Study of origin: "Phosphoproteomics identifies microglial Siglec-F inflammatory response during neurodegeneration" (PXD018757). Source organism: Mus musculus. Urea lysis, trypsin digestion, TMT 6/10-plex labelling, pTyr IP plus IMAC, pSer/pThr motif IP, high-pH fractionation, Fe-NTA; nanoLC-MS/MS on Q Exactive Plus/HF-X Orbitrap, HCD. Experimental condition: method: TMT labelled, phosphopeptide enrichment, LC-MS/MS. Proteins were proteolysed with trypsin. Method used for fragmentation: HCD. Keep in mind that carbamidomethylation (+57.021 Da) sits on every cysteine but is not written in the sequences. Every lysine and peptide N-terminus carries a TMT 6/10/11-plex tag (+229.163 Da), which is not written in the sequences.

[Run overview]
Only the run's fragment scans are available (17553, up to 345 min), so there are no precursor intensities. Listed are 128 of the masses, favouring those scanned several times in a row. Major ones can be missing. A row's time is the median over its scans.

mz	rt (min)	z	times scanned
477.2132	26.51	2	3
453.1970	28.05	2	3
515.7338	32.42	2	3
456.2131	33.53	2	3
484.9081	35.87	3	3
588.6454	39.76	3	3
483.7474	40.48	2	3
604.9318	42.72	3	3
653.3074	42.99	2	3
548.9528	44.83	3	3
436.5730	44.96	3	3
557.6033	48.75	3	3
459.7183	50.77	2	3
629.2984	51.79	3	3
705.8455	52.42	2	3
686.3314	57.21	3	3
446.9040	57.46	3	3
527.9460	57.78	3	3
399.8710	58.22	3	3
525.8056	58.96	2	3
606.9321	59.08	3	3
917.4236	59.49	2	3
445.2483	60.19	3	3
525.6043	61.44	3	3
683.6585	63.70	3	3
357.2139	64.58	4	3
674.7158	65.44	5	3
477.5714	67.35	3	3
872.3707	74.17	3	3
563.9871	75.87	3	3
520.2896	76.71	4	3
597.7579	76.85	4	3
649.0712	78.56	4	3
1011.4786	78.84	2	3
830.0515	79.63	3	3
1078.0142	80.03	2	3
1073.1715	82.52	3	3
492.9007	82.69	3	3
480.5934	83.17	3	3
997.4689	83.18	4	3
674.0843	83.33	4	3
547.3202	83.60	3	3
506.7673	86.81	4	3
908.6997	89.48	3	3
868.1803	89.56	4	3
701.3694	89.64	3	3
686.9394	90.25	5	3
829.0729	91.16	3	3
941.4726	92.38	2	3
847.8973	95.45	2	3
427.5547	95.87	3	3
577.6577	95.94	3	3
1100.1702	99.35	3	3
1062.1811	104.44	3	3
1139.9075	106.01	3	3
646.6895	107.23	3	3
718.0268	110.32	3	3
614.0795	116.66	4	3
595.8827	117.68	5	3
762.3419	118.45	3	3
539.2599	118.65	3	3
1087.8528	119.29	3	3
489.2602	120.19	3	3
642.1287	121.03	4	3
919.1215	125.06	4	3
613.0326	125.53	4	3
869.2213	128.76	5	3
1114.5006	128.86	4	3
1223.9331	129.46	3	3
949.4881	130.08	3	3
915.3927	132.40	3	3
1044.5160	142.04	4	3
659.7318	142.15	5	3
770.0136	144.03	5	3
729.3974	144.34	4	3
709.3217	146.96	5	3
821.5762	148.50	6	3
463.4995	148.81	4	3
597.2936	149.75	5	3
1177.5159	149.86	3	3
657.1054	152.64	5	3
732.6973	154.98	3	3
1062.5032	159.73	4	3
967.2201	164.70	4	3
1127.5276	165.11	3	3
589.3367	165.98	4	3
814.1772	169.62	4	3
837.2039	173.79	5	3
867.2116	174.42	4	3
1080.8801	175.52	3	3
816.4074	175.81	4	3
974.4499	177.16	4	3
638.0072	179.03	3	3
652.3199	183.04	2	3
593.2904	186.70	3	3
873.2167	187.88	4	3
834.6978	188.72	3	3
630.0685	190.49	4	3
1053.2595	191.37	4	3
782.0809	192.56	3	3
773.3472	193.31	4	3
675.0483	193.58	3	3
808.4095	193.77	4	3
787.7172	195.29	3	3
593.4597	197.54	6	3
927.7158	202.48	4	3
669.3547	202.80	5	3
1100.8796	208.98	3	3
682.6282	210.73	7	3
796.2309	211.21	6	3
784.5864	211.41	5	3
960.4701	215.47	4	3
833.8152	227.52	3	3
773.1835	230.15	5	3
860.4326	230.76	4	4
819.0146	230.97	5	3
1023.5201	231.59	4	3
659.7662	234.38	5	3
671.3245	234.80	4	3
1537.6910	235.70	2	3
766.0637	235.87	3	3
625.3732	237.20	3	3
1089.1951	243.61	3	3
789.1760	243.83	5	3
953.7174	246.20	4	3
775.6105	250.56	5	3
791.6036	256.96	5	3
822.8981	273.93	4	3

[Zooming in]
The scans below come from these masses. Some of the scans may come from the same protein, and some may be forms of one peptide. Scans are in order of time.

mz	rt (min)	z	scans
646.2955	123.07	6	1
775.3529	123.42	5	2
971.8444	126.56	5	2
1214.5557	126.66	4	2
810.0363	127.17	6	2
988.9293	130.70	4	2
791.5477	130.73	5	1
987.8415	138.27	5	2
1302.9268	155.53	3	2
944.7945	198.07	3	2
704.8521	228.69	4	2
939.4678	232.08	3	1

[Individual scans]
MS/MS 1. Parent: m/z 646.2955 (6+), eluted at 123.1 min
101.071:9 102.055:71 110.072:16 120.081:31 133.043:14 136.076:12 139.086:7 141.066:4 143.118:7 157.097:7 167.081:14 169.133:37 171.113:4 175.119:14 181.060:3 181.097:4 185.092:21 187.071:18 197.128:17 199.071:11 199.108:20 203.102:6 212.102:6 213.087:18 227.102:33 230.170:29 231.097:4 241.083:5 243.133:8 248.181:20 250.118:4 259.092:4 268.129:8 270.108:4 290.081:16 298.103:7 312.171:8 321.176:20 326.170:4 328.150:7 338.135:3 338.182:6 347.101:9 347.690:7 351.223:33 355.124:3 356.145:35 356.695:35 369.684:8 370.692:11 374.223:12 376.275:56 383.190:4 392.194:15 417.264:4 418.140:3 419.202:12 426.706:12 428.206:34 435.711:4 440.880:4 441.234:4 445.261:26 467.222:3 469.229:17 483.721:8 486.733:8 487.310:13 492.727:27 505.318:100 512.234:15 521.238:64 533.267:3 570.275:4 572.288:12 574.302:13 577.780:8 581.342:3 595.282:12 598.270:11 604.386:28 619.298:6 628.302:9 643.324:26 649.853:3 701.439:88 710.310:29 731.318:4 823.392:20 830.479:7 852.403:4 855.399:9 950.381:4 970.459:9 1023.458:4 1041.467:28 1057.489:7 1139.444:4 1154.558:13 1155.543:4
Matched peaks:
  101.071 immonium Q
  102.055 immonium E
  133.043 immonium C(cam)
  230.170 intact tag
  326.170 internal-EPV
  328.150 internal-TPE
  338.135 internal-PEE-H2O
  347.101 internal-GEC
  351.223 y4²⁺
  356.145 internal-PEE
  374.223 b2
  376.275 y1
  417.264 a3
  418.140 internal-CEQ
  445.261 b3
  469.229 internal-PEEL
  487.310 y2-H2O
  505.318 y2
  512.234 internal-PDEGI
  574.302 b4
  598.270 internal-PEELE
  604.386 y3
  643.324 b5-H3PO4
  649.853 y9²⁺
  701.439 y4
  830.479 y5
  855.399 b7-H3PO4
  1041.467 b9-H3PO4
  1057.489 y16-H2O²⁺
  1139.444 b9
  1154.558 b10-H3PO4
Possible sequences: {"GSAES[Phospho]PDEGITTTEGEGECEQTPEELEPVEK": 0.90}
Source protein: Microtubule-associated protein 1B (Map1b, P14873)

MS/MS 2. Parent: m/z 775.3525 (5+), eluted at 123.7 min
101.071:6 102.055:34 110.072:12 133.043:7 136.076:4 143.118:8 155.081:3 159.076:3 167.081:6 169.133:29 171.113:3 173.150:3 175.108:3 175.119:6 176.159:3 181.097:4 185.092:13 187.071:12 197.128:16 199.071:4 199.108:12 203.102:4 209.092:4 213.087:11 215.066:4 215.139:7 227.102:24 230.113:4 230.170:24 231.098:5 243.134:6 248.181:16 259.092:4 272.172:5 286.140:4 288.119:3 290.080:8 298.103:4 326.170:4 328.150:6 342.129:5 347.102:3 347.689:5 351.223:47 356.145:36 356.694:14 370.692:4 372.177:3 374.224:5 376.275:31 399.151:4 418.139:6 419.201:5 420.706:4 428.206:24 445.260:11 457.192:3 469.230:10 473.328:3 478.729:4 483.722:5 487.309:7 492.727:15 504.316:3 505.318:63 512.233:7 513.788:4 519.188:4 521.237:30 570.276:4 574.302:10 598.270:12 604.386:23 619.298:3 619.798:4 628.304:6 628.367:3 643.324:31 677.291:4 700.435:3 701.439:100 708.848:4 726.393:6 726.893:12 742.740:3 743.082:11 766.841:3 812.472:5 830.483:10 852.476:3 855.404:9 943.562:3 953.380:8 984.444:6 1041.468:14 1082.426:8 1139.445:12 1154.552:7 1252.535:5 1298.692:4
The same neutral mass as scan 1, at another charge. The peaks in common include that scan's b4, b9, y1, y2, y3, y4, y4²⁺ and y5.
Matched peaks:
  101.071 immonium Q
  102.055 immonium E
  133.043 immonium C(cam)
  143.118 internal-GI-CO
  159.076 internal-SA
  169.133 internal-PV-CO
  171.113 internal-GI
  175.108 internal-TT-CO
  181.097 internal-TP-H2O
  185.092 internal-PD-CO
  187.071 internal-EG
  197.128 internal-PV
  199.108 internal-TP
  203.102 internal-TT
  209.092 internal-PE-H2O
  213.087 internal-PD
  215.139 internal-IT
  227.102 internal-PE
  230.113 internal-QT
  230.170 intact tag
  231.098 internal-TE
  243.134 internal-EL
  259.092 internal-EE
  288.119 internal-SAE
  290.080 internal-EC
  326.170 internal-EPV
  328.150 internal-TPE
  342.129 internal-PDE
  347.102 internal-GEC
  351.223 y4²⁺
  356.145 internal-PEE
  372.177 internal-EEL
  374.224 b2
  376.275 y1
  399.151 internal-PDEG
  418.139 internal-CEQ
  445.260 b3
  457.192 internal-TPEE
  469.230 internal-PEEL
  487.309 y2-H2O
  505.318 y2
  512.233 internal-PDEGI
  519.188 internal-CEQT
  574.302 b4
  598.270 internal-PEELE
  604.386 y3
  643.324 b5-H3PO4
  701.439 y4
  812.472 y5-H2O
  830.483 y5
  855.404 b7-H3PO4
  943.562 y6
  953.380 b7
  984.444 b8-H3PO4
  1041.468 b9-H3PO4
  1082.426 b8
  1139.445 b9
  1154.552 b10-H3PO4
  1252.535 b10
  1298.692 y9
Possible sequences: {"GSAES[Phospho]PDEGITTTEGEGECEQTPEELEPVEK": 0.99}
Source protein: Microtubule-associated protein 1B (Map1b, P14873)

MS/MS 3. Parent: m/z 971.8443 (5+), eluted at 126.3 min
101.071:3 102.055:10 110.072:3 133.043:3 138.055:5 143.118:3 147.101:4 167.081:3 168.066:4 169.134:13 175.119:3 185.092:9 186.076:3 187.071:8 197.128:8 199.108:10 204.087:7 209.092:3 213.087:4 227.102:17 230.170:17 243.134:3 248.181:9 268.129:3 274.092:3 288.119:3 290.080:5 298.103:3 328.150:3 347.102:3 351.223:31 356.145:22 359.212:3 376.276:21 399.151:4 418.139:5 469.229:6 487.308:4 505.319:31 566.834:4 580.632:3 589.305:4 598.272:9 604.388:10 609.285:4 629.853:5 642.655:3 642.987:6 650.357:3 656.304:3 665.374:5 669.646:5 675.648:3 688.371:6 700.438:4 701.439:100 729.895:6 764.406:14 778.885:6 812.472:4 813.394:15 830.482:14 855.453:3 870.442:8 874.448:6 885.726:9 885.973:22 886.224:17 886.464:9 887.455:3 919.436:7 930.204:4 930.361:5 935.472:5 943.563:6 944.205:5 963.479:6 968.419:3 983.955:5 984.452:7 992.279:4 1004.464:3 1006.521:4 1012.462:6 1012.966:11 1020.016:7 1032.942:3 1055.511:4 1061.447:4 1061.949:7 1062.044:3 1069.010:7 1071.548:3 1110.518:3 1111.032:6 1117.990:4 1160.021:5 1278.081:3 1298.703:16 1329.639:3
Compared with scan 1, this peptide measures about 982.46 Da heavier. The peaks in common include scan 1's y1, y2, y3, y4, y4²⁺ and y5.
Matched peaks:
  101.071 immonium Q
  102.055 immonium E
  133.043 immonium C(cam)
  169.134 internal-PV-CO
  185.092 internal-PD-CO
  187.071 internal-EG
  197.128 internal-PV
  199.108 internal-TP
  209.092 internal-PE-H2O
  213.087 internal-PD
  227.102 internal-PE
  230.170 intact tag
  243.134 internal-EL
  288.119 internal-TEG
  290.080 internal-EC
  328.150 internal-TPE
  347.102 internal-GEC
  351.223 y4²⁺
  356.145 internal-PEE
  359.212 b1
  376.276 y1
  399.151 internal-PDEG
  418.139 internal-CEQ
  469.229 internal-PEEL
  487.308 y2-H2O
  505.319 y2
  566.834 b6²⁺
  589.305 b3
  598.272 internal-PEELE
  604.388 y3
  629.853 b8-H3PO4²⁺
  665.374 b9-H3PO4²⁺
  688.371 b4
  701.439 y4
  729.895 b10-H3PO4²⁺
  764.406 y11²⁺
  778.885 b10²⁺
  812.472 y5-H2O
  813.394 b11-H3PO4²⁺
  830.482 y5
  919.436 b13-H3PO4²⁺
  943.563 y6
  968.419 b13²⁺
  983.955 b14-H3PO4²⁺
  984.452 b14-H3PO4²⁺ iso1
  1012.462 b15-H3PO4²⁺
  1012.966 b15-H3PO4²⁺ iso1
  1032.942 b14²⁺
  1061.447 b15²⁺
  1061.949 b15²⁺ iso1
  1069.010 b16-H3PO4²⁺
  1117.990 b16²⁺
  1298.703 y9
Possible sequences: {"ETEVSKGS[Phospho]AES[Phospho]PDEGITTTEGEGECEQTPEELEPVEK": 0.85, "ETEVS[Phospho]KGSAES[Phospho]PDEGITTTEGEGECEQTPEELEPVEK": 0.10}
Source protein: Microtubule-associated protein 1B (Map1b, P14873)

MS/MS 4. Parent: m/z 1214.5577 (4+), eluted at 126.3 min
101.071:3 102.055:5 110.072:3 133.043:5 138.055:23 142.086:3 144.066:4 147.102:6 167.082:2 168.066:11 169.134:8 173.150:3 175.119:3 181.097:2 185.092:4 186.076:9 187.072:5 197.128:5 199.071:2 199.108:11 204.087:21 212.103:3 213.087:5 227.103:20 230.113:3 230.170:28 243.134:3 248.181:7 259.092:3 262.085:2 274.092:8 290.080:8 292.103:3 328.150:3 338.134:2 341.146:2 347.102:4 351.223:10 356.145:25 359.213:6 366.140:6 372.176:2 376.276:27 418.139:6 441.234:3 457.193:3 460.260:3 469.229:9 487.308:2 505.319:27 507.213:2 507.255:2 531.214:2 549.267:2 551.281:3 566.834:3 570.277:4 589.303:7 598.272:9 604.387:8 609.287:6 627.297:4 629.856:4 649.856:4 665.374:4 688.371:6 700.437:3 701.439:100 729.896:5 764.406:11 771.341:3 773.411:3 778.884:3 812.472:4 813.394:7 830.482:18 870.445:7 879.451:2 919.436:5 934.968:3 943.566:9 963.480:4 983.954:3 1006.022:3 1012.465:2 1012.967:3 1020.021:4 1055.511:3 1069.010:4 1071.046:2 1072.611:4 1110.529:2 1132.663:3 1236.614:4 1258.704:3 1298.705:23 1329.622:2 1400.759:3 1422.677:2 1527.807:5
The same neutral mass as scan 3, in a different charge state and at about the same time. Shared peaks include that scan's y2, y3, y4, y4²⁺, y5, y6, y9 and y11²⁺.
Matched peaks:
  101.071 immonium Q
  102.055 immonium E
  133.043 immonium C(cam)
  169.134 internal-PV-CO
  181.097 internal-TP-H2O
  185.092 internal-PD-CO
  187.072 internal-EG
  197.128 internal-PV
  199.108 internal-TP
  212.103 internal-QT-H2O
  213.087 internal-PD
  227.103 internal-PE
  230.113 internal-QT
  230.170 intact tag
  243.134 internal-EL
  259.092 internal-EE
  262.085 internal-EC-CO
  290.080 internal-EC
  328.150 internal-TPE
  338.134 internal-PEE-H2O
  347.102 internal-GEC
  351.223 y4²⁺
  356.145 internal-PEE
  359.213 b1
  372.176 internal-EEL
  376.276 y1
  418.139 internal-CEQ
  457.193 internal-TPEE
  460.260 b2
  469.229 internal-PEEL
  487.308 y2-H2O
  505.319 y2
  566.834 b6²⁺
  589.303 b3
  598.272 internal-PEELE
  604.387 y3
  629.856 b8-H3PO4²⁺
  649.856 y9²⁺
  665.374 b9-H3PO4²⁺
  688.371 b4
  701.439 y4
  729.896 b10-H3PO4²⁺
  764.406 y11²⁺
  778.884 b10²⁺
  812.472 y5-H2O
  813.394 b11-H3PO4²⁺
  830.482 y5
  919.436 b13-H3PO4²⁺
  943.566 y6
  983.954 b14-H3PO4²⁺
  1012.465 b15-H3PO4²⁺
  1012.967 b15-H3PO4²⁺ iso1
  1069.010 b16-H3PO4²⁺
  1072.611 y7
  1132.663 b6
  1258.704 b8-H3PO4
  1298.705 y9
  1527.807 y11
Possible sequences: {"ETEVSKGS[Phospho]AES[Phospho]PDEGITTTEGEGECEQTPEELEPVEK": 0.95}
Source protein: Microtubule-associated protein 1B (Map1b, P14873)

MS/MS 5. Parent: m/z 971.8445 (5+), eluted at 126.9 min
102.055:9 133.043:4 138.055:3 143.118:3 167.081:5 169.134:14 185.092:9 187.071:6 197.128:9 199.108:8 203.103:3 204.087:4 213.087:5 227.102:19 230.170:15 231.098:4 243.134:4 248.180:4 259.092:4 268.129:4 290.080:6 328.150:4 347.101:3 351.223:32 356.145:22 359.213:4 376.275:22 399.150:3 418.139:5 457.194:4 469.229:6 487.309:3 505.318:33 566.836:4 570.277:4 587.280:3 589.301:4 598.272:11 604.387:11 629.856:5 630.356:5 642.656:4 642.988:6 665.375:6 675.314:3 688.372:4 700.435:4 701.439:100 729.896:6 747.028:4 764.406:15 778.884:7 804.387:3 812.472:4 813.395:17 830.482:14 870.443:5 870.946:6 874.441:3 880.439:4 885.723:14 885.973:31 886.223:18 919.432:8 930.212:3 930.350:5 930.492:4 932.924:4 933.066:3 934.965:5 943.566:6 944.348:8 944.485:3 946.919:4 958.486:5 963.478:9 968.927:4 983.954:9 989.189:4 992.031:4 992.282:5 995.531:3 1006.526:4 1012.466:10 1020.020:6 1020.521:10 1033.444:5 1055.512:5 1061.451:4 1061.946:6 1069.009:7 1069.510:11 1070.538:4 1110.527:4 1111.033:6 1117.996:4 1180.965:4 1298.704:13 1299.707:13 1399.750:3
The same precursor as scan 3. The peaks in common include that scan's y2, y3, y4, y4²⁺, y5, y6, y9 and y11²⁺.
Matched peaks:
  102.055 immonium E
  133.043 immonium C(cam)
  169.134 internal-PV-CO
  185.092 internal-PD-CO
  187.071 internal-EG
  197.128 internal-PV
  199.108 internal-TP
  203.103 internal-TT
  213.087 internal-PD
  227.102 internal-PE
  230.170 intact tag
  231.098 internal-TE
  243.134 internal-EL
  259.092 internal-EE
  290.080 internal-EC
  328.150 internal-TPE
  347.101 internal-GEC
  351.223 y4²⁺
  356.145 internal-PEE
  359.213 b1
  376.275 y1
  399.150 internal-PDEG
  418.139 internal-CEQ
  457.194 internal-TPEE
  469.229 internal-PEEL
  487.309 y2-H2O
  505.318 y2
  566.836 b6²⁺
  589.301 b3
  598.272 internal-PEELE
  604.387 y3
  629.856 b8-H3PO4²⁺
  630.356 b8-H3PO4²⁺ iso1
  665.375 b9-H3PO4²⁺
  688.372 b4
  701.439 y4
  729.896 b10-H3PO4²⁺
  764.406 y11²⁺
  778.884 b10²⁺
  812.472 y5-H2O
  813.395 b11-H3PO4²⁺
  830.482 y5
  919.432 b13-H3PO4²⁺
  943.566 y6
  983.954 b14-H3PO4²⁺
  1012.466 b15-H3PO4²⁺
  1061.451 b15²⁺
  1061.946 b15²⁺ iso1
  1069.009 b16-H3PO4²⁺
  1069.510 b16-H3PO4²⁺ iso1
  1117.996 b16²⁺
  1298.704 y9
  1299.707 y9 iso1
  1399.750 y10
Possible sequences: {"ETEVSKGS[Phospho]AES[Phospho]PDEGITTTEGEGECEQTPEELEPVEK": 0.75, "ETEVS[Phospho]KGSAES[Phospho]PDEGITTTEGEGECEQTPEELEPVEK": 0.25}
Source protein: Microtubule-associated protein 1B (Map1b, P14873)

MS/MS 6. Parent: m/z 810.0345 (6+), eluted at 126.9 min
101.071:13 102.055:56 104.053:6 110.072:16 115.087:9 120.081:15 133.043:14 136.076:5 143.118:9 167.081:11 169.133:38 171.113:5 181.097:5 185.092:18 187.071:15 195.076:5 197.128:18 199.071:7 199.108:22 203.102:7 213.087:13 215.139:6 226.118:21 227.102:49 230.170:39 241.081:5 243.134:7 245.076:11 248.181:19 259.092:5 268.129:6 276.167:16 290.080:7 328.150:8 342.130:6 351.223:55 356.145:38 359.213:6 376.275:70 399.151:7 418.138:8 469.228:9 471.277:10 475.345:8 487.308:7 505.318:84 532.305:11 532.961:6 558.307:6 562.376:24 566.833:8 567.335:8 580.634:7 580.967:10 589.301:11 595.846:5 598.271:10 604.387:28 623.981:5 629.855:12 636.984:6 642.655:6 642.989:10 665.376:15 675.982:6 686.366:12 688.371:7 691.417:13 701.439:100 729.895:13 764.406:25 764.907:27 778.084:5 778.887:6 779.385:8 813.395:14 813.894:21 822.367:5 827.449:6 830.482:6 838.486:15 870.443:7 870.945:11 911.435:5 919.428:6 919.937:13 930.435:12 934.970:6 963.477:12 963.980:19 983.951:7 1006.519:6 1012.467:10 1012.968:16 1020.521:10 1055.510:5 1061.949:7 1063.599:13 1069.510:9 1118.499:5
Same neutral mass as scan 3, in a different charge state. Recurring here: scan 3's b10²⁺, y1, y2, y3, y4, y4²⁺, y5 and y11²⁺.
Matched peaks:
  101.071 immonium Q
  102.055 immonium E
  133.043 immonium C(cam)
  230.170 intact tag
  328.150 internal-TPE
  342.130 internal-PDE
  351.223 y4²⁺
  356.145 internal-PEE
  359.213 b1
  376.275 y1
  399.151 internal-PDEG
  418.138 internal-CEQ
  469.228 internal-PEEL
  487.308 y2-H2O
  505.318 y2
  566.833 b6²⁺
  567.335 b6²⁺ iso1
  589.301 b3
  598.271 internal-PEELE
  604.387 y3
  629.855 b8-H3PO4²⁺
  665.376 b9-H3PO4²⁺
  688.371 b4
  701.439 y4
  729.895 b10-H3PO4²⁺
  764.406 y11²⁺
  764.907 y11²⁺ iso1
  778.887 b10²⁺
  779.385 b10²⁺ iso1
  813.395 b11-H3PO4²⁺
  813.894 b11-H3PO4²⁺ iso1
  830.482 y5
  919.428 b13-H3PO4²⁺
  983.951 b14-H3PO4²⁺
  1012.467 b15-H3PO4²⁺
  1012.968 b15-H3PO4²⁺ iso1
Possible sequences: {"ETEVSKGS[Phospho]AES[Phospho]PDEGITTTEGEGECEQTPEELEPVEK": 0.70, "ETEVS[Phospho]KGSAES[Phospho]PDEGITTTEGEGECEQTPEELEPVEK": 0.20}
Source protein: Microtubule-associated protein 1B (Map1b, P14873)

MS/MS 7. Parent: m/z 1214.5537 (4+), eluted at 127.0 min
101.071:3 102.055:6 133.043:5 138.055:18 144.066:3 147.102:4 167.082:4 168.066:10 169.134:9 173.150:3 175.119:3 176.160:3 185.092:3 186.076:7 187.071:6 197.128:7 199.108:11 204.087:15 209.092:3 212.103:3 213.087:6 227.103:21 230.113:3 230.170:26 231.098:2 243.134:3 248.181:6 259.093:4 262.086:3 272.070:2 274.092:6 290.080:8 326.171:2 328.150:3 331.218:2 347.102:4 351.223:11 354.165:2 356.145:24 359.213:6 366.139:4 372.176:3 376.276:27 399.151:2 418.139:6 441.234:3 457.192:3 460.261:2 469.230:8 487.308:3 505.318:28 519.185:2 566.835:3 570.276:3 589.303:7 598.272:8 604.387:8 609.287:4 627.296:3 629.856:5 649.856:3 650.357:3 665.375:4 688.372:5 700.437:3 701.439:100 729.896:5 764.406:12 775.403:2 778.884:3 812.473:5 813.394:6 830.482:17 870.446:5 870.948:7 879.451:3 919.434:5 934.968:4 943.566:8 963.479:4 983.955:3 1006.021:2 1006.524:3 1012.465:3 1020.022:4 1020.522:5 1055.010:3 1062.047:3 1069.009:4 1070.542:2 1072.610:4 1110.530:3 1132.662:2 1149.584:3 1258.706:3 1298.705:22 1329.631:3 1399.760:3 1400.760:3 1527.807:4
Same neutral mass as scan 3, at another charge. The peaks in common include scan 3's y2, y3, y4, y4²⁺, y5, y6, y9 and y11²⁺.
Matched peaks:
  101.071 immonium Q
  102.055 immonium E
  133.043 immonium C(cam)
  169.134 internal-PV-CO
  185.092 internal-PD-CO
  187.071 internal-EG
  197.128 internal-PV
  199.108 internal-TP
  209.092 internal-PE-H2O
  212.103 internal-QT-H2O
  213.087 internal-PD
  227.103 internal-PE
  230.113 internal-QT
  230.170 intact tag
  231.098 internal-TE
  243.134 internal-EL
  259.093 internal-EE
  262.086 internal-EC-CO
  272.070 internal-EC-H2O
  290.080 internal-EC
  326.171 internal-EPV
  328.150 internal-TPE
  331.218 a1
  347.102 internal-GEC
  351.223 y4²⁺
  354.165 internal-EEL-H2O
  356.145 internal-PEE
  359.213 b1
  372.176 internal-EEL
  376.276 y1
  399.151 internal-PDEG
  418.139 internal-CEQ
  457.192 internal-TPEE
  460.261 b2
  469.230 internal-PEEL
  487.308 y2-H2O
  505.318 y2
  519.185 internal-CEQT
  566.835 b6²⁺
  589.303 b3
  598.272 internal-PEELE
  604.387 y3
  629.856 b8-H3PO4²⁺
  649.856 y9²⁺
  650.357 y9²⁺ iso1
  665.375 b9-H3PO4²⁺
  688.372 b4
  701.439 y4
  729.896 b10-H3PO4²⁺
  764.406 y11²⁺
  775.403 b5
  778.884 b10²⁺
  812.473 y5-H2O
  813.394 b11-H3PO4²⁺
  830.482 y5
  919.434 b13-H3PO4²⁺
  943.566 y6
  983.955 b14-H3PO4²⁺
  1012.465 b15-H3PO4²⁺
  1069.009 b16-H3PO4²⁺
  1072.610 y7
  1132.662 b6
  1258.706 b8-H3PO4
  1298.705 y9
  1399.760 y10
  1400.760 y10 iso1
  1527.807 y11
Possible sequences: {"ETEVSKGS[Phospho]AES[Phospho]PDEGITTTEGEGECEQTPEELEPVEK": 0.99}
Source protein: Microtubule-associated protein 1B (Map1b, P14873)

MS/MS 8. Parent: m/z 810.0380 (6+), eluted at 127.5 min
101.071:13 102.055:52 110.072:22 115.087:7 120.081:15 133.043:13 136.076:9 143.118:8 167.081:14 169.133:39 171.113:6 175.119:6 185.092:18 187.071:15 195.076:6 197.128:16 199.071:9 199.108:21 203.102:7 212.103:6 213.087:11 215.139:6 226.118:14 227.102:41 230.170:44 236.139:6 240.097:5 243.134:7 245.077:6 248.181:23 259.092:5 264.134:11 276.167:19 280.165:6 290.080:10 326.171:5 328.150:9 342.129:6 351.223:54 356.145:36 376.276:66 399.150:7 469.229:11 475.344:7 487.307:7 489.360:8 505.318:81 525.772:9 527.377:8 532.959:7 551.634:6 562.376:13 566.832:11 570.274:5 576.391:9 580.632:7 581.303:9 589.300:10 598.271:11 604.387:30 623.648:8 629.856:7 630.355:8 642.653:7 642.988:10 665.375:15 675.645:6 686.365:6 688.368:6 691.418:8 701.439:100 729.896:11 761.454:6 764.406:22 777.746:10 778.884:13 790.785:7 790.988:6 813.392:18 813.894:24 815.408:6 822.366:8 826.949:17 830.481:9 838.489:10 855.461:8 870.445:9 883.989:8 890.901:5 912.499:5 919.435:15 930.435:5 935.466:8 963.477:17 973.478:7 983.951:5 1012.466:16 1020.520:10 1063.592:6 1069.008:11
Same neutral mass as scan 3, at another charge. Shared peaks include scan 3's b10²⁺, y1, y2, y3, y4, y4²⁺, y5 and y11²⁺.
Matched peaks:
  101.071 immonium Q
  102.055 immonium E
  133.043 immonium C(cam)
  230.170 intact tag
  326.171 internal-EPV
  328.150 internal-TPE
  342.129 internal-PDE
  351.223 y4²⁺
  356.145 internal-PEE
  376.276 y1
  399.150 internal-PDEG
  469.229 internal-PEEL
  487.307 y2-H2O
  505.318 y2
  566.832 b6²⁺
  589.300 b3
  598.271 internal-PEELE
  604.387 y3
  629.856 b8-H3PO4²⁺
  630.355 b8-H3PO4²⁺ iso1
  665.375 b9-H3PO4²⁺
  688.368 b4
  701.439 y4
  729.896 b10-H3PO4²⁺
  764.406 y11²⁺
  778.884 b10²⁺
  813.392 b11-H3PO4²⁺
  813.894 b11-H3PO4²⁺ iso1
  830.481 y5
  919.435 b13-H3PO4²⁺
  983.951 b14-H3PO4²⁺
  1012.466 b15-H3PO4²⁺
  1069.008 b16-H3PO4²⁺
Possible sequences: {"ETEVSKGS[Phospho]AES[Phospho]PDEGITTTEGEGECEQTPEELEPVEK": 0.70, "ETEVS[Phospho]KGSAES[Phospho]PDEGITTTEGEGECEQTPEELEPVEK": 0.30}
Source protein: Microtubule-associated protein 1B (Map1b, P14873)

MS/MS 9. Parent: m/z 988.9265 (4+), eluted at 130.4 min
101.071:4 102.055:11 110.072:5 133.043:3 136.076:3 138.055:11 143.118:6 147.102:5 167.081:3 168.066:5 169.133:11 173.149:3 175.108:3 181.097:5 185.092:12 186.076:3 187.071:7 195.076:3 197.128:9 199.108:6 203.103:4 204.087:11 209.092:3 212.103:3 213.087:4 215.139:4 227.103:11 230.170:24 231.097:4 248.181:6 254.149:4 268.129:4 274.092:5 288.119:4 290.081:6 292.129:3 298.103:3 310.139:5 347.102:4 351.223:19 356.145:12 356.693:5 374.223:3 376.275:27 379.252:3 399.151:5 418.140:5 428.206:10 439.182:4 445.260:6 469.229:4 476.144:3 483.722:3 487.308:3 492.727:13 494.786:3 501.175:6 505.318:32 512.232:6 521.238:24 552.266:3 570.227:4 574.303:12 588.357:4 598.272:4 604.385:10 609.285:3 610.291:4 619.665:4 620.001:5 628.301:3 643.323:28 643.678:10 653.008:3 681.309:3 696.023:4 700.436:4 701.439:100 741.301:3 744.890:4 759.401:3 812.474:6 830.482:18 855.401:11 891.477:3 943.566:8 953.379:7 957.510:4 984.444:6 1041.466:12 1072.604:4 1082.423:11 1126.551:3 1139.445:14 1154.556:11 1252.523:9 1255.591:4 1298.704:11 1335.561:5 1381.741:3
Relative to scan 1, the neutral mass is about 79.95 Da heavier. Shared peaks include that scan's b4, b9, y1, y2, y3, y4, y4²⁺ and y5.
Matched peaks:
  101.071 immonium Q
  102.055 immonium E
  133.043 immonium C(cam)
  169.133 internal-PV-CO
  175.108 internal-TT-CO
  185.092 internal-PD-CO
  187.071 internal-EG
  197.128 internal-PV
  199.108 internal-PE-CO
  203.103 internal-TT
  209.092 internal-PE-H2O
  213.087 internal-PD
  215.139 internal-IT
  227.103 internal-PE
  230.170 intact tag
  231.097 internal-TE
  288.119 internal-SAE
  290.081 internal-EC
  347.102 internal-GEC
  351.223 y4²⁺
  356.145 internal-PEE
  374.223 b2
  376.275 y1
  399.151 internal-PDEG
  418.140 internal-CEQ
  445.260 b3
  469.229 internal-PEEL
  476.144 internal-EGEC
  487.308 y2-H2O
  505.318 y2
  512.232 internal-PDEGI
  574.303 b4
  598.272 internal-PEELE
  604.385 y3
  643.323 b5-H3PO4
  701.439 y4
  741.301 b5
  812.474 y5-H2O
  830.482 y5
  855.401 b7-H3PO4
  943.566 y6
  953.379 b7
  984.444 b8-H3PO4
  1041.466 b9-H3PO4
  1072.604 y7
  1082.423 b8
  1139.445 b9
  1154.556 b10-H3PO4
  1252.523 b10
  1255.591 b11-H3PO4
  1298.704 y9
  1335.561 b11-H2O
  1381.741 y10-H3PO4
Possible sequences: {"GSAES[Phospho]PDEGITTTEGEGECEQT[Phospho]PEELEPVEK": 0.80, "GSAES[Phospho]PDEGITTT[Phospho]EGEGECEQTPEELEPVEK": 0.10, "GSAES[Phospho]PDEGITT[Phospho]TEGEGECEQTPEELEPVEK": 0.05}
Source protein: Microtubule-associated protein 1B (Map1b, P14873)

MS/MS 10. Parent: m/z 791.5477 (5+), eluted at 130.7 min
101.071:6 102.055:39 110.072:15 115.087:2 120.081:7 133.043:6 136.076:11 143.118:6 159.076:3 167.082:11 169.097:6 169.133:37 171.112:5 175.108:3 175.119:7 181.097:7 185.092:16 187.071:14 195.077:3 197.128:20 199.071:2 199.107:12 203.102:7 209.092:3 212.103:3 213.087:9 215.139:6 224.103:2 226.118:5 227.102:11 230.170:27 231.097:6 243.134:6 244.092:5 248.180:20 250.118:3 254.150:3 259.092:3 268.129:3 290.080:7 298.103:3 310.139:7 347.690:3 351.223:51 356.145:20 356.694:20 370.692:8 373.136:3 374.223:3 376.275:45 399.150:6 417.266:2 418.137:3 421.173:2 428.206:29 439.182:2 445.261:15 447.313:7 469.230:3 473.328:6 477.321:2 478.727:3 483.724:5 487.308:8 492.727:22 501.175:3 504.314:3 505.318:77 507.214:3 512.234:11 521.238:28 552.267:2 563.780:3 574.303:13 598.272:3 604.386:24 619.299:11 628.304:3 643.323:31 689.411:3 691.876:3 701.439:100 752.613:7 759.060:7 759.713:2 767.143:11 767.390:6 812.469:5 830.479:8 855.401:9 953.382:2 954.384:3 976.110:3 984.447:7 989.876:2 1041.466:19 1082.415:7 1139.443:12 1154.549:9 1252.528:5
Matched peaks:
  101.071 immonium Q
  102.055 immonium E
  133.043 immonium C(cam)
  143.118 internal-GI-CO
  159.076 internal-SA
  169.133 internal-PV-CO
  171.112 internal-GI
  175.108 internal-TT-CO
  185.092 internal-PD-CO
  187.071 internal-EG
  197.128 internal-PV
  199.107 internal-PE-CO
  203.102 internal-TT
  209.092 internal-PE-H2O
  213.087 internal-PD
  215.139 internal-IT
  227.102 internal-PE
  230.170 intact tag
  231.097 internal-TE
  243.134 internal-EL
  244.092 internal-GEG
  259.092 internal-EE
  290.080 internal-EC
  351.223 y4²⁺
  356.145 internal-PEE
  373.136 internal-EGEG
  374.223 b2
  376.275 y1
  399.150 internal-PDEG
  417.266 a3
  418.137 internal-CEQ
  445.261 b3
  469.230 internal-PEEL
  487.308 y2-H2O
  505.318 y2
  512.234 internal-PDEGI
  574.303 b4
  598.272 internal-PEELE
  604.386 y3
  643.323 b5-H3PO4
  701.439 y4
  812.469 y5-H2O
  830.479 y5
  855.401 b7-H3PO4
  953.382 b7
  954.384 b7 iso1
  984.447 b8-H3PO4
  1041.466 b9-H3PO4
  1082.415 b8
  1139.443 b9
  1154.549 b10-H3PO4
  1252.528 b10
Possible sequences: {"GSAES[Phospho]PDEGITTTEGEGECEQT[Phospho]PEELEPVEK picked at isotope +1": 0.65, "GSAES[Phospho]PDEGITT[Phospho]TEGEGECEQTPEELEPVEK picked at isotope +1": 0.10, "GSAES[Phospho]PDEGITTT[Phospho]EGEGECEQTPEELEPVEK picked at isotope +1": 0.10, "none of these": 0.15}
Source protein: Microtubule-associated protein 1B (Map1b, P14873)

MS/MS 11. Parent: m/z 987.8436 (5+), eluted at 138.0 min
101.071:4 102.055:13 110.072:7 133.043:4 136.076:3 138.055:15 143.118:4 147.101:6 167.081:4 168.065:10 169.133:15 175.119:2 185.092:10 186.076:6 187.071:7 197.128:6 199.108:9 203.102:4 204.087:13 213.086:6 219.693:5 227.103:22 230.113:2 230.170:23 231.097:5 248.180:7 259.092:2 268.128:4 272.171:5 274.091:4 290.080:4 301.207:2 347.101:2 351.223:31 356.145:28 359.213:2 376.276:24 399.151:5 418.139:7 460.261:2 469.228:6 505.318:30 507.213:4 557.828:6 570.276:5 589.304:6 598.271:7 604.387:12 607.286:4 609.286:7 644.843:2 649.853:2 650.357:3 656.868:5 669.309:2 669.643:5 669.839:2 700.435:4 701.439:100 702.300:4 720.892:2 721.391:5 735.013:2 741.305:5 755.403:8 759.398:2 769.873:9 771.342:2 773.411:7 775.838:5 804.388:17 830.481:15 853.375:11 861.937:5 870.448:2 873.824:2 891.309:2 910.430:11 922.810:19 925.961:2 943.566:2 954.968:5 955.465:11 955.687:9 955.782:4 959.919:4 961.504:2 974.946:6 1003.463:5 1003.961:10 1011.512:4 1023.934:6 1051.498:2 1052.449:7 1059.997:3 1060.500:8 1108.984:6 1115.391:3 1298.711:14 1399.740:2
Compared with scan 4, this peptide measures about 79.98 Da heavier. Shared peaks include scan 4's y2, y3, y4, y4²⁺, y5, y6, y9 and y9²⁺.
Matched peaks:
  101.071 immonium Q
  102.055 immonium E
  133.043 immonium C(cam)
  230.170 intact tag
  347.101 internal-GEC
  351.223 y4²⁺
  356.145 internal-PEE
  359.213 b1
  376.276 y1
  399.151 internal-PDEG
  418.139 internal-CEQ
  460.261 b2
  469.228 internal-PEEL
  505.318 y2
  557.828 b6-H3PO4²⁺
  589.304 b3
  598.271 internal-PEELE
  604.387 y3
  649.853 y9²⁺
  650.357 y9²⁺ iso1
  669.839 b8-H3PO4²⁺
  701.439 y4
  755.403 y11-H2O²⁺
  769.873 b10-H3PO4²⁺
  830.481 y5
  853.375 b11-H3PO4²⁺
  943.566 y6
  1023.934 b14-H3PO4²⁺
  1052.449 b15-H3PO4²⁺
  1108.984 b16-H3PO4²⁺
  1298.711 y9
  1399.740 y10
Possible sequences: {"ETEVS[Phospho]KGS[Phospho]AES[Phospho]PDEGITTTEGEGECEQTPEELEPVEK": 0.98}
Source protein: Microtubule-associated protein 1B (Map1b, P14873)

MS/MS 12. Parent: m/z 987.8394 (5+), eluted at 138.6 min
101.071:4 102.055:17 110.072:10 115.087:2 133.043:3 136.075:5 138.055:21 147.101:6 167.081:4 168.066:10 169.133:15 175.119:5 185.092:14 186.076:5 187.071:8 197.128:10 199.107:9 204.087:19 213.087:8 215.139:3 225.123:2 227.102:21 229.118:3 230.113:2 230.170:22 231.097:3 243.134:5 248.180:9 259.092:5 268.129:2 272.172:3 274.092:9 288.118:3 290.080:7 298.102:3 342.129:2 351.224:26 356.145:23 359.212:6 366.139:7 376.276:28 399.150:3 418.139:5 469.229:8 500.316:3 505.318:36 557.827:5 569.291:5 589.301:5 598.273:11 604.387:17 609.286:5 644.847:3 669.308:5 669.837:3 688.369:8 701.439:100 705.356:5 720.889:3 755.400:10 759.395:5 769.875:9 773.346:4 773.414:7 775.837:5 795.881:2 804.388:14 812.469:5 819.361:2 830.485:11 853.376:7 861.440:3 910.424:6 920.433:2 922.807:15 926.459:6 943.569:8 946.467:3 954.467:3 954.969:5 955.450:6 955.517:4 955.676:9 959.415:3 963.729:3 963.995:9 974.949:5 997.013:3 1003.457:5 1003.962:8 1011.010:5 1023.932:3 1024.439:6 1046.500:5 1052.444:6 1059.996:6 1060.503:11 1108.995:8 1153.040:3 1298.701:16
The same precursor as scan 11. Recurring here: scan 11's y1, y2, y3, y4, y4²⁺, y5, y6 and y9.
Matched peaks:
  101.071 immonium Q
  102.055 immonium E
  133.043 immonium C(cam)
  230.170 intact tag
  288.118 internal-TEG
  342.129 internal-PDE
  351.224 y4²⁺
  356.145 internal-PEE
  359.212 b1
  376.276 y1
  399.150 internal-PDEG
  418.139 internal-CEQ
  469.229 internal-PEEL
  505.318 y2
  557.827 b6-H3PO4²⁺
  589.301 b3
  598.273 internal-PEELE
  604.387 y3
  669.837 b8-H3PO4²⁺
  688.369 b4
  701.439 y4
  705.356 b9-H3PO4²⁺
  755.400 y11-H2O²⁺
  769.875 b10-H3PO4²⁺
  812.469 y5-H2O
  830.485 y5
  853.376 b11-H3PO4²⁺
  943.569 y6
  959.415 b13-H3PO4²⁺
  1023.932 b14-H3PO4²⁺
  1024.439 b14-H3PO4²⁺ iso1
  1052.444 b15-H3PO4²⁺
  1108.995 b16-H3PO4²⁺
  1298.701 y9
Possible sequences: {"ETEVS[Phospho]KGS[Phospho]AES[Phospho]PDEGITTTEGEGECEQTPEELEPVEK": 0.98}
Source protein: Microtubule-associated protein 1B (Map1b, P14873)

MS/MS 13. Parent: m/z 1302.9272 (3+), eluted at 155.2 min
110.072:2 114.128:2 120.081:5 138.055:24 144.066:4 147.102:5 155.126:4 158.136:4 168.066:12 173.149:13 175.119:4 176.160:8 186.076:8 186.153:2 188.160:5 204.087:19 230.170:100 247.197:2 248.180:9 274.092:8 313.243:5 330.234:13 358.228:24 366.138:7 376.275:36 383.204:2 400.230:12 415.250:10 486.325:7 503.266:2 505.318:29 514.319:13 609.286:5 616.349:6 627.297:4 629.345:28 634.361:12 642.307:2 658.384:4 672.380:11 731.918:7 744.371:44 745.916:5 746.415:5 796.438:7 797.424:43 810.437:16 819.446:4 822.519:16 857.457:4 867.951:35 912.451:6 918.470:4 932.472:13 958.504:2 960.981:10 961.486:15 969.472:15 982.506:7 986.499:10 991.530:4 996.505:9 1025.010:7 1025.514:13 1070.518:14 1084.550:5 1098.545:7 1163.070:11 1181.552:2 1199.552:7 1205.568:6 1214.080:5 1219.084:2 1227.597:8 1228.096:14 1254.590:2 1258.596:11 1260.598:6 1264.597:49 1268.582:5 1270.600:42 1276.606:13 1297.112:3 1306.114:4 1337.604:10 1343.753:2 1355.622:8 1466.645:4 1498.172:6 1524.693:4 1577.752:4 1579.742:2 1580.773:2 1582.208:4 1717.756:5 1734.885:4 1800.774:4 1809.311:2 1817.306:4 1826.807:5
Matched peaks:
  120.081 immonium F
  230.170 intact tag
  330.234 a1
  358.228 b1
  376.275 y1
  415.250 b2
  486.325 a3
  505.318 y2
  514.319 b3
  616.349 y3-H2O
  629.345 b4
  634.361 y3
  672.380 b8²⁺
  744.371 b5
  745.916 b9²⁺
  746.415 b9²⁺ iso1
  797.424 y4
  810.437 b10²⁺
  857.457 b6
  867.951 b11²⁺
  912.451 y5
  932.472 b12²⁺
  958.504 a7
  960.981 b13²⁺
  961.486 b13²⁺ iso1
  969.472 y6
  986.499 b7
  996.505 b14²⁺
  1025.010 b15²⁺
  1025.514 b15²⁺ iso1
  1070.518 y7
  1098.545 b16²⁺
  1163.070 b17²⁺
  1181.552 y8-H2O
  1199.552 y8
  1219.084 b18-NH3²⁺
  1227.597 b18²⁺
  1228.096 b18²⁺ iso1
  1268.582 y9-H3PO4
  1343.753 b8
  1355.622 y10-H3PO4
  1498.172 b23²⁺
  1582.208 y23²⁺
  1734.885 b11
Possible sequences: {"QGVDDIEKFEDEGAGFEESS[Phospho]ETGDYEEK": 0.85, "QGVDDIEKFEDEGAGFEES[Phospho]SETGDYEEK": 0.10}
Source protein: Microtubule-associated protein 1B (Map1b, P14873)

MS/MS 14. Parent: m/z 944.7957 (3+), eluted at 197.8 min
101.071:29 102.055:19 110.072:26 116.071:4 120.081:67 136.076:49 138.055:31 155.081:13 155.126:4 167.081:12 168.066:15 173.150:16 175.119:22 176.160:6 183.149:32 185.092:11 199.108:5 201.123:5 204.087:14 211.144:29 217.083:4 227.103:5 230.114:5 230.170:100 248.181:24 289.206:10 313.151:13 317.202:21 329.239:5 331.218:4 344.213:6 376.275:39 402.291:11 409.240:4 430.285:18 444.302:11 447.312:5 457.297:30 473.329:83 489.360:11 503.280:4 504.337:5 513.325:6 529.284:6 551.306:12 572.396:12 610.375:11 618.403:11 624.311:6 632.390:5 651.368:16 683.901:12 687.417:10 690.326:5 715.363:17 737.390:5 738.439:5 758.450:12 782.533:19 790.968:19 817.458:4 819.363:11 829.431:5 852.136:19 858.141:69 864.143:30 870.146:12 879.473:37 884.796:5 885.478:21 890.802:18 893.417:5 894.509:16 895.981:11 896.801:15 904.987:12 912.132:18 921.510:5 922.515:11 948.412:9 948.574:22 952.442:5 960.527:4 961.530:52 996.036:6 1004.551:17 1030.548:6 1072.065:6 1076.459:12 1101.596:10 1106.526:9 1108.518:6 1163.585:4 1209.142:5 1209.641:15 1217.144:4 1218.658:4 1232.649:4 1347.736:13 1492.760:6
Matched peaks:
  102.055 immonium E
  120.081 immonium F
  230.170 intact tag
  289.206 a1
  317.202 b1
  376.275 y1
  402.291 a2
  430.285 b2
  489.360 y2
  513.325 b3-CH4SO
  618.403 y3
  683.901 y7²⁺
  790.968 y9²⁺
  894.509 y5
  912.132 precursor-H3PO4³⁺
  961.530 y12²⁺
  996.036 y13-H3PO4²⁺
Possible sequences: {"SLM[Oxidation]S[Phospho]S[Phospho]PEDLTKDFEELK": 0.99}
Source protein: Microtubule-associated protein 1B (Map1b, P14873)

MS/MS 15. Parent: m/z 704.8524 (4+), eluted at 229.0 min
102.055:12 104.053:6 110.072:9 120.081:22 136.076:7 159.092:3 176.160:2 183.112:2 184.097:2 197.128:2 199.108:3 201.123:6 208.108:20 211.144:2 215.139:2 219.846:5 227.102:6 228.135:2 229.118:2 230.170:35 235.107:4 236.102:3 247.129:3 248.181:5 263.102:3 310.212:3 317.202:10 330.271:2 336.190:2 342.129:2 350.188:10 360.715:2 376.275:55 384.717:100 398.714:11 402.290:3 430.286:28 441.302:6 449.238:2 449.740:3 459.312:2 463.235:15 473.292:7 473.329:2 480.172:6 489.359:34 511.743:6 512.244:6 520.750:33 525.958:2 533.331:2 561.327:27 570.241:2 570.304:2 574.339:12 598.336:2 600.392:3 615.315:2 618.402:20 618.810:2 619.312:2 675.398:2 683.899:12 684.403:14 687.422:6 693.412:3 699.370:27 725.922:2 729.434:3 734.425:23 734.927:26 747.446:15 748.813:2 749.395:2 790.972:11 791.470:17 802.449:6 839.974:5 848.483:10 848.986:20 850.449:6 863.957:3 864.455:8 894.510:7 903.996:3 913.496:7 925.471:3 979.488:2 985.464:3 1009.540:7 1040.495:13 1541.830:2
Compared with scan 14, the neutral mass is about 15.98 Da lighter. The peaks in common include scan 14's b1, b2, y1, y2, y3, y5, y7²⁺ and y9²⁺.
Matched peaks:
  102.055 immonium E
  104.053 immonium M
  120.081 immonium F
  230.170 intact tag
  317.202 b1
  342.129 internal-PED
  376.275 y1
  402.290 a2
  430.286 b2
  489.359 y2
  533.331 a3
  561.327 b3
  574.339 internal-TKD
  600.392 y3-H2O
  618.402 y3
  683.899 y7²⁺
  684.403 y7²⁺ iso1
  687.422 internal-DLTK
  729.434 y4-H2O
  734.425 y8²⁺
  734.927 y8²⁺ iso1
  747.446 y4
  790.972 y9²⁺
  791.470 y9²⁺ iso1
  839.974 y10-NH3²⁺
  848.483 y10²⁺
  848.986 y10²⁺ iso1
  894.510 y5
  903.996 y11-H2O²⁺
  1009.540 y6
Possible sequences: {"SLMS[Phospho]S[Phospho]PEDLTKDFEELK": 0.98}
Source protein: Microtubule-associated protein 1B (Map1b, P14873)

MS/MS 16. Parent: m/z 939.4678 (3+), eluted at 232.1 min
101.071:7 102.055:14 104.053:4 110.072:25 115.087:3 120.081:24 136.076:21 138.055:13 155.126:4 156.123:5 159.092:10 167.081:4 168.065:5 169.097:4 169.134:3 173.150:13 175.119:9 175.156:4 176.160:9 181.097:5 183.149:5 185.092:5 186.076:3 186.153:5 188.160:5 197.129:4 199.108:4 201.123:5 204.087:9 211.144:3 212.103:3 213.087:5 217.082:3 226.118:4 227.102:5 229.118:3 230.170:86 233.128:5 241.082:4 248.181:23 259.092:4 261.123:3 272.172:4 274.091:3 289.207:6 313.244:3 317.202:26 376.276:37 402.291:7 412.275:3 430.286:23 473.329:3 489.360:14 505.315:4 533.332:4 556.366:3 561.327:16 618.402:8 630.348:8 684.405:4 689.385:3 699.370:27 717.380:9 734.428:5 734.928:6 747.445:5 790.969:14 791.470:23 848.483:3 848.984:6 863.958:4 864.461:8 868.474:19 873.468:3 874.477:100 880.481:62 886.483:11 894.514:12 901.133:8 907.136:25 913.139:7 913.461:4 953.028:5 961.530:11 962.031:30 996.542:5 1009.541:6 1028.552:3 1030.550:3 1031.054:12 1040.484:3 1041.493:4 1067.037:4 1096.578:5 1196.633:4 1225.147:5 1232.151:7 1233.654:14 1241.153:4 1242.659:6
Same neutral mass as scan 15, in a different charge state, but 3 min later. Recurring here: that scan's y2, y3, y4, y5, y6, y8²⁺, y9²⁺ and y10²⁺.
Matched peaks:
  102.055 immonium E
  104.053 immonium M
  120.081 immonium F
  230.170 intact tag
  289.207 a1
  317.202 b1
  376.276 y1
  402.291 a2
  412.275 b2-H2O
  430.286 b2
  489.360 y2
  533.332 a3
  561.327 b3
  618.402 y3
  630.348 b4-H3PO4
  734.428 y8²⁺
  734.928 y8²⁺ iso1
  747.445 y4
  790.969 y9²⁺
  791.470 y9²⁺ iso1
  848.483 y10²⁺
  848.984 y10²⁺ iso1
  894.514 y5
  961.530 y12²⁺
  1009.541 y6
Possible sequences: {"SLMS[Phospho]S[Phospho]PEDLTKDFEELK": 0.99}
Source protein: Microtubule-associated protein 1B (Map1b, P14873)

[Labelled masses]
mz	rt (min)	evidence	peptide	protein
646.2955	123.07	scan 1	GSAES[Phospho]PDEGITTTEGEGECEQTPEELEPVEK	Map1b
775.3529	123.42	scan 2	GSAES[Phospho]PDEGITTTEGEGECEQTPEELEPVEK	Map1b
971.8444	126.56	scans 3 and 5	ETEVSKGS[Phospho]AES[Phospho]PDEGITTTEGEGECEQTPEELEPVEK (site uncertain)	Map1b
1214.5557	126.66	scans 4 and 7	ETEVSKGS[Phospho]AES[Phospho]PDEGITTTEGEGECEQTPEELEPVEK	Map1b
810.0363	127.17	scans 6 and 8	ETEVSKGS[Phospho]AES[Phospho]PDEGITTTEGEGECEQTPEELEPVEK (site uncertain)	Map1b
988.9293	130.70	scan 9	GSAES[Phospho]PDEGITTTEGEGECEQT[Phospho]PEELEPVEK (site uncertain)	Map1b
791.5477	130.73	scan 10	GSAES[Phospho]PDEGITTTEGEGECEQT[Phospho]PEELEPVEK picked at isotope +1 (site uncertain)	Map1b
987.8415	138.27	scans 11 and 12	ETEVS[Phospho]KGS[Phospho]AES[Phospho]PDEGITTTEGEGECEQTPEELEPVEK	Map1b
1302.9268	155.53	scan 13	QGVDDIEKFEDEGAGFEESS[Phospho]ETGDYEEK (site uncertain)	Map1b
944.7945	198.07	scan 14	SLM[Oxidation]S[Phospho]S[Phospho]PEDLTKDFEELK	Map1b
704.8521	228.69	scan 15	SLMS[Phospho]S[Phospho]PEDLTKDFEELK	Map1b
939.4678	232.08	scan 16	SLMS[Phospho]S[Phospho]PEDLTKDFEELK	Map1b

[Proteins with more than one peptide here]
- Scans 1, 2, 3, 4, 5, 6, 7, 8, 9, 10, 11, 12, 13, 14, 15 and 16: 4 peptides of Microtubule-associated protein 1B (Map1b, P14873). These scans cover residues 825-841 and 878-942 of its 2464 residues.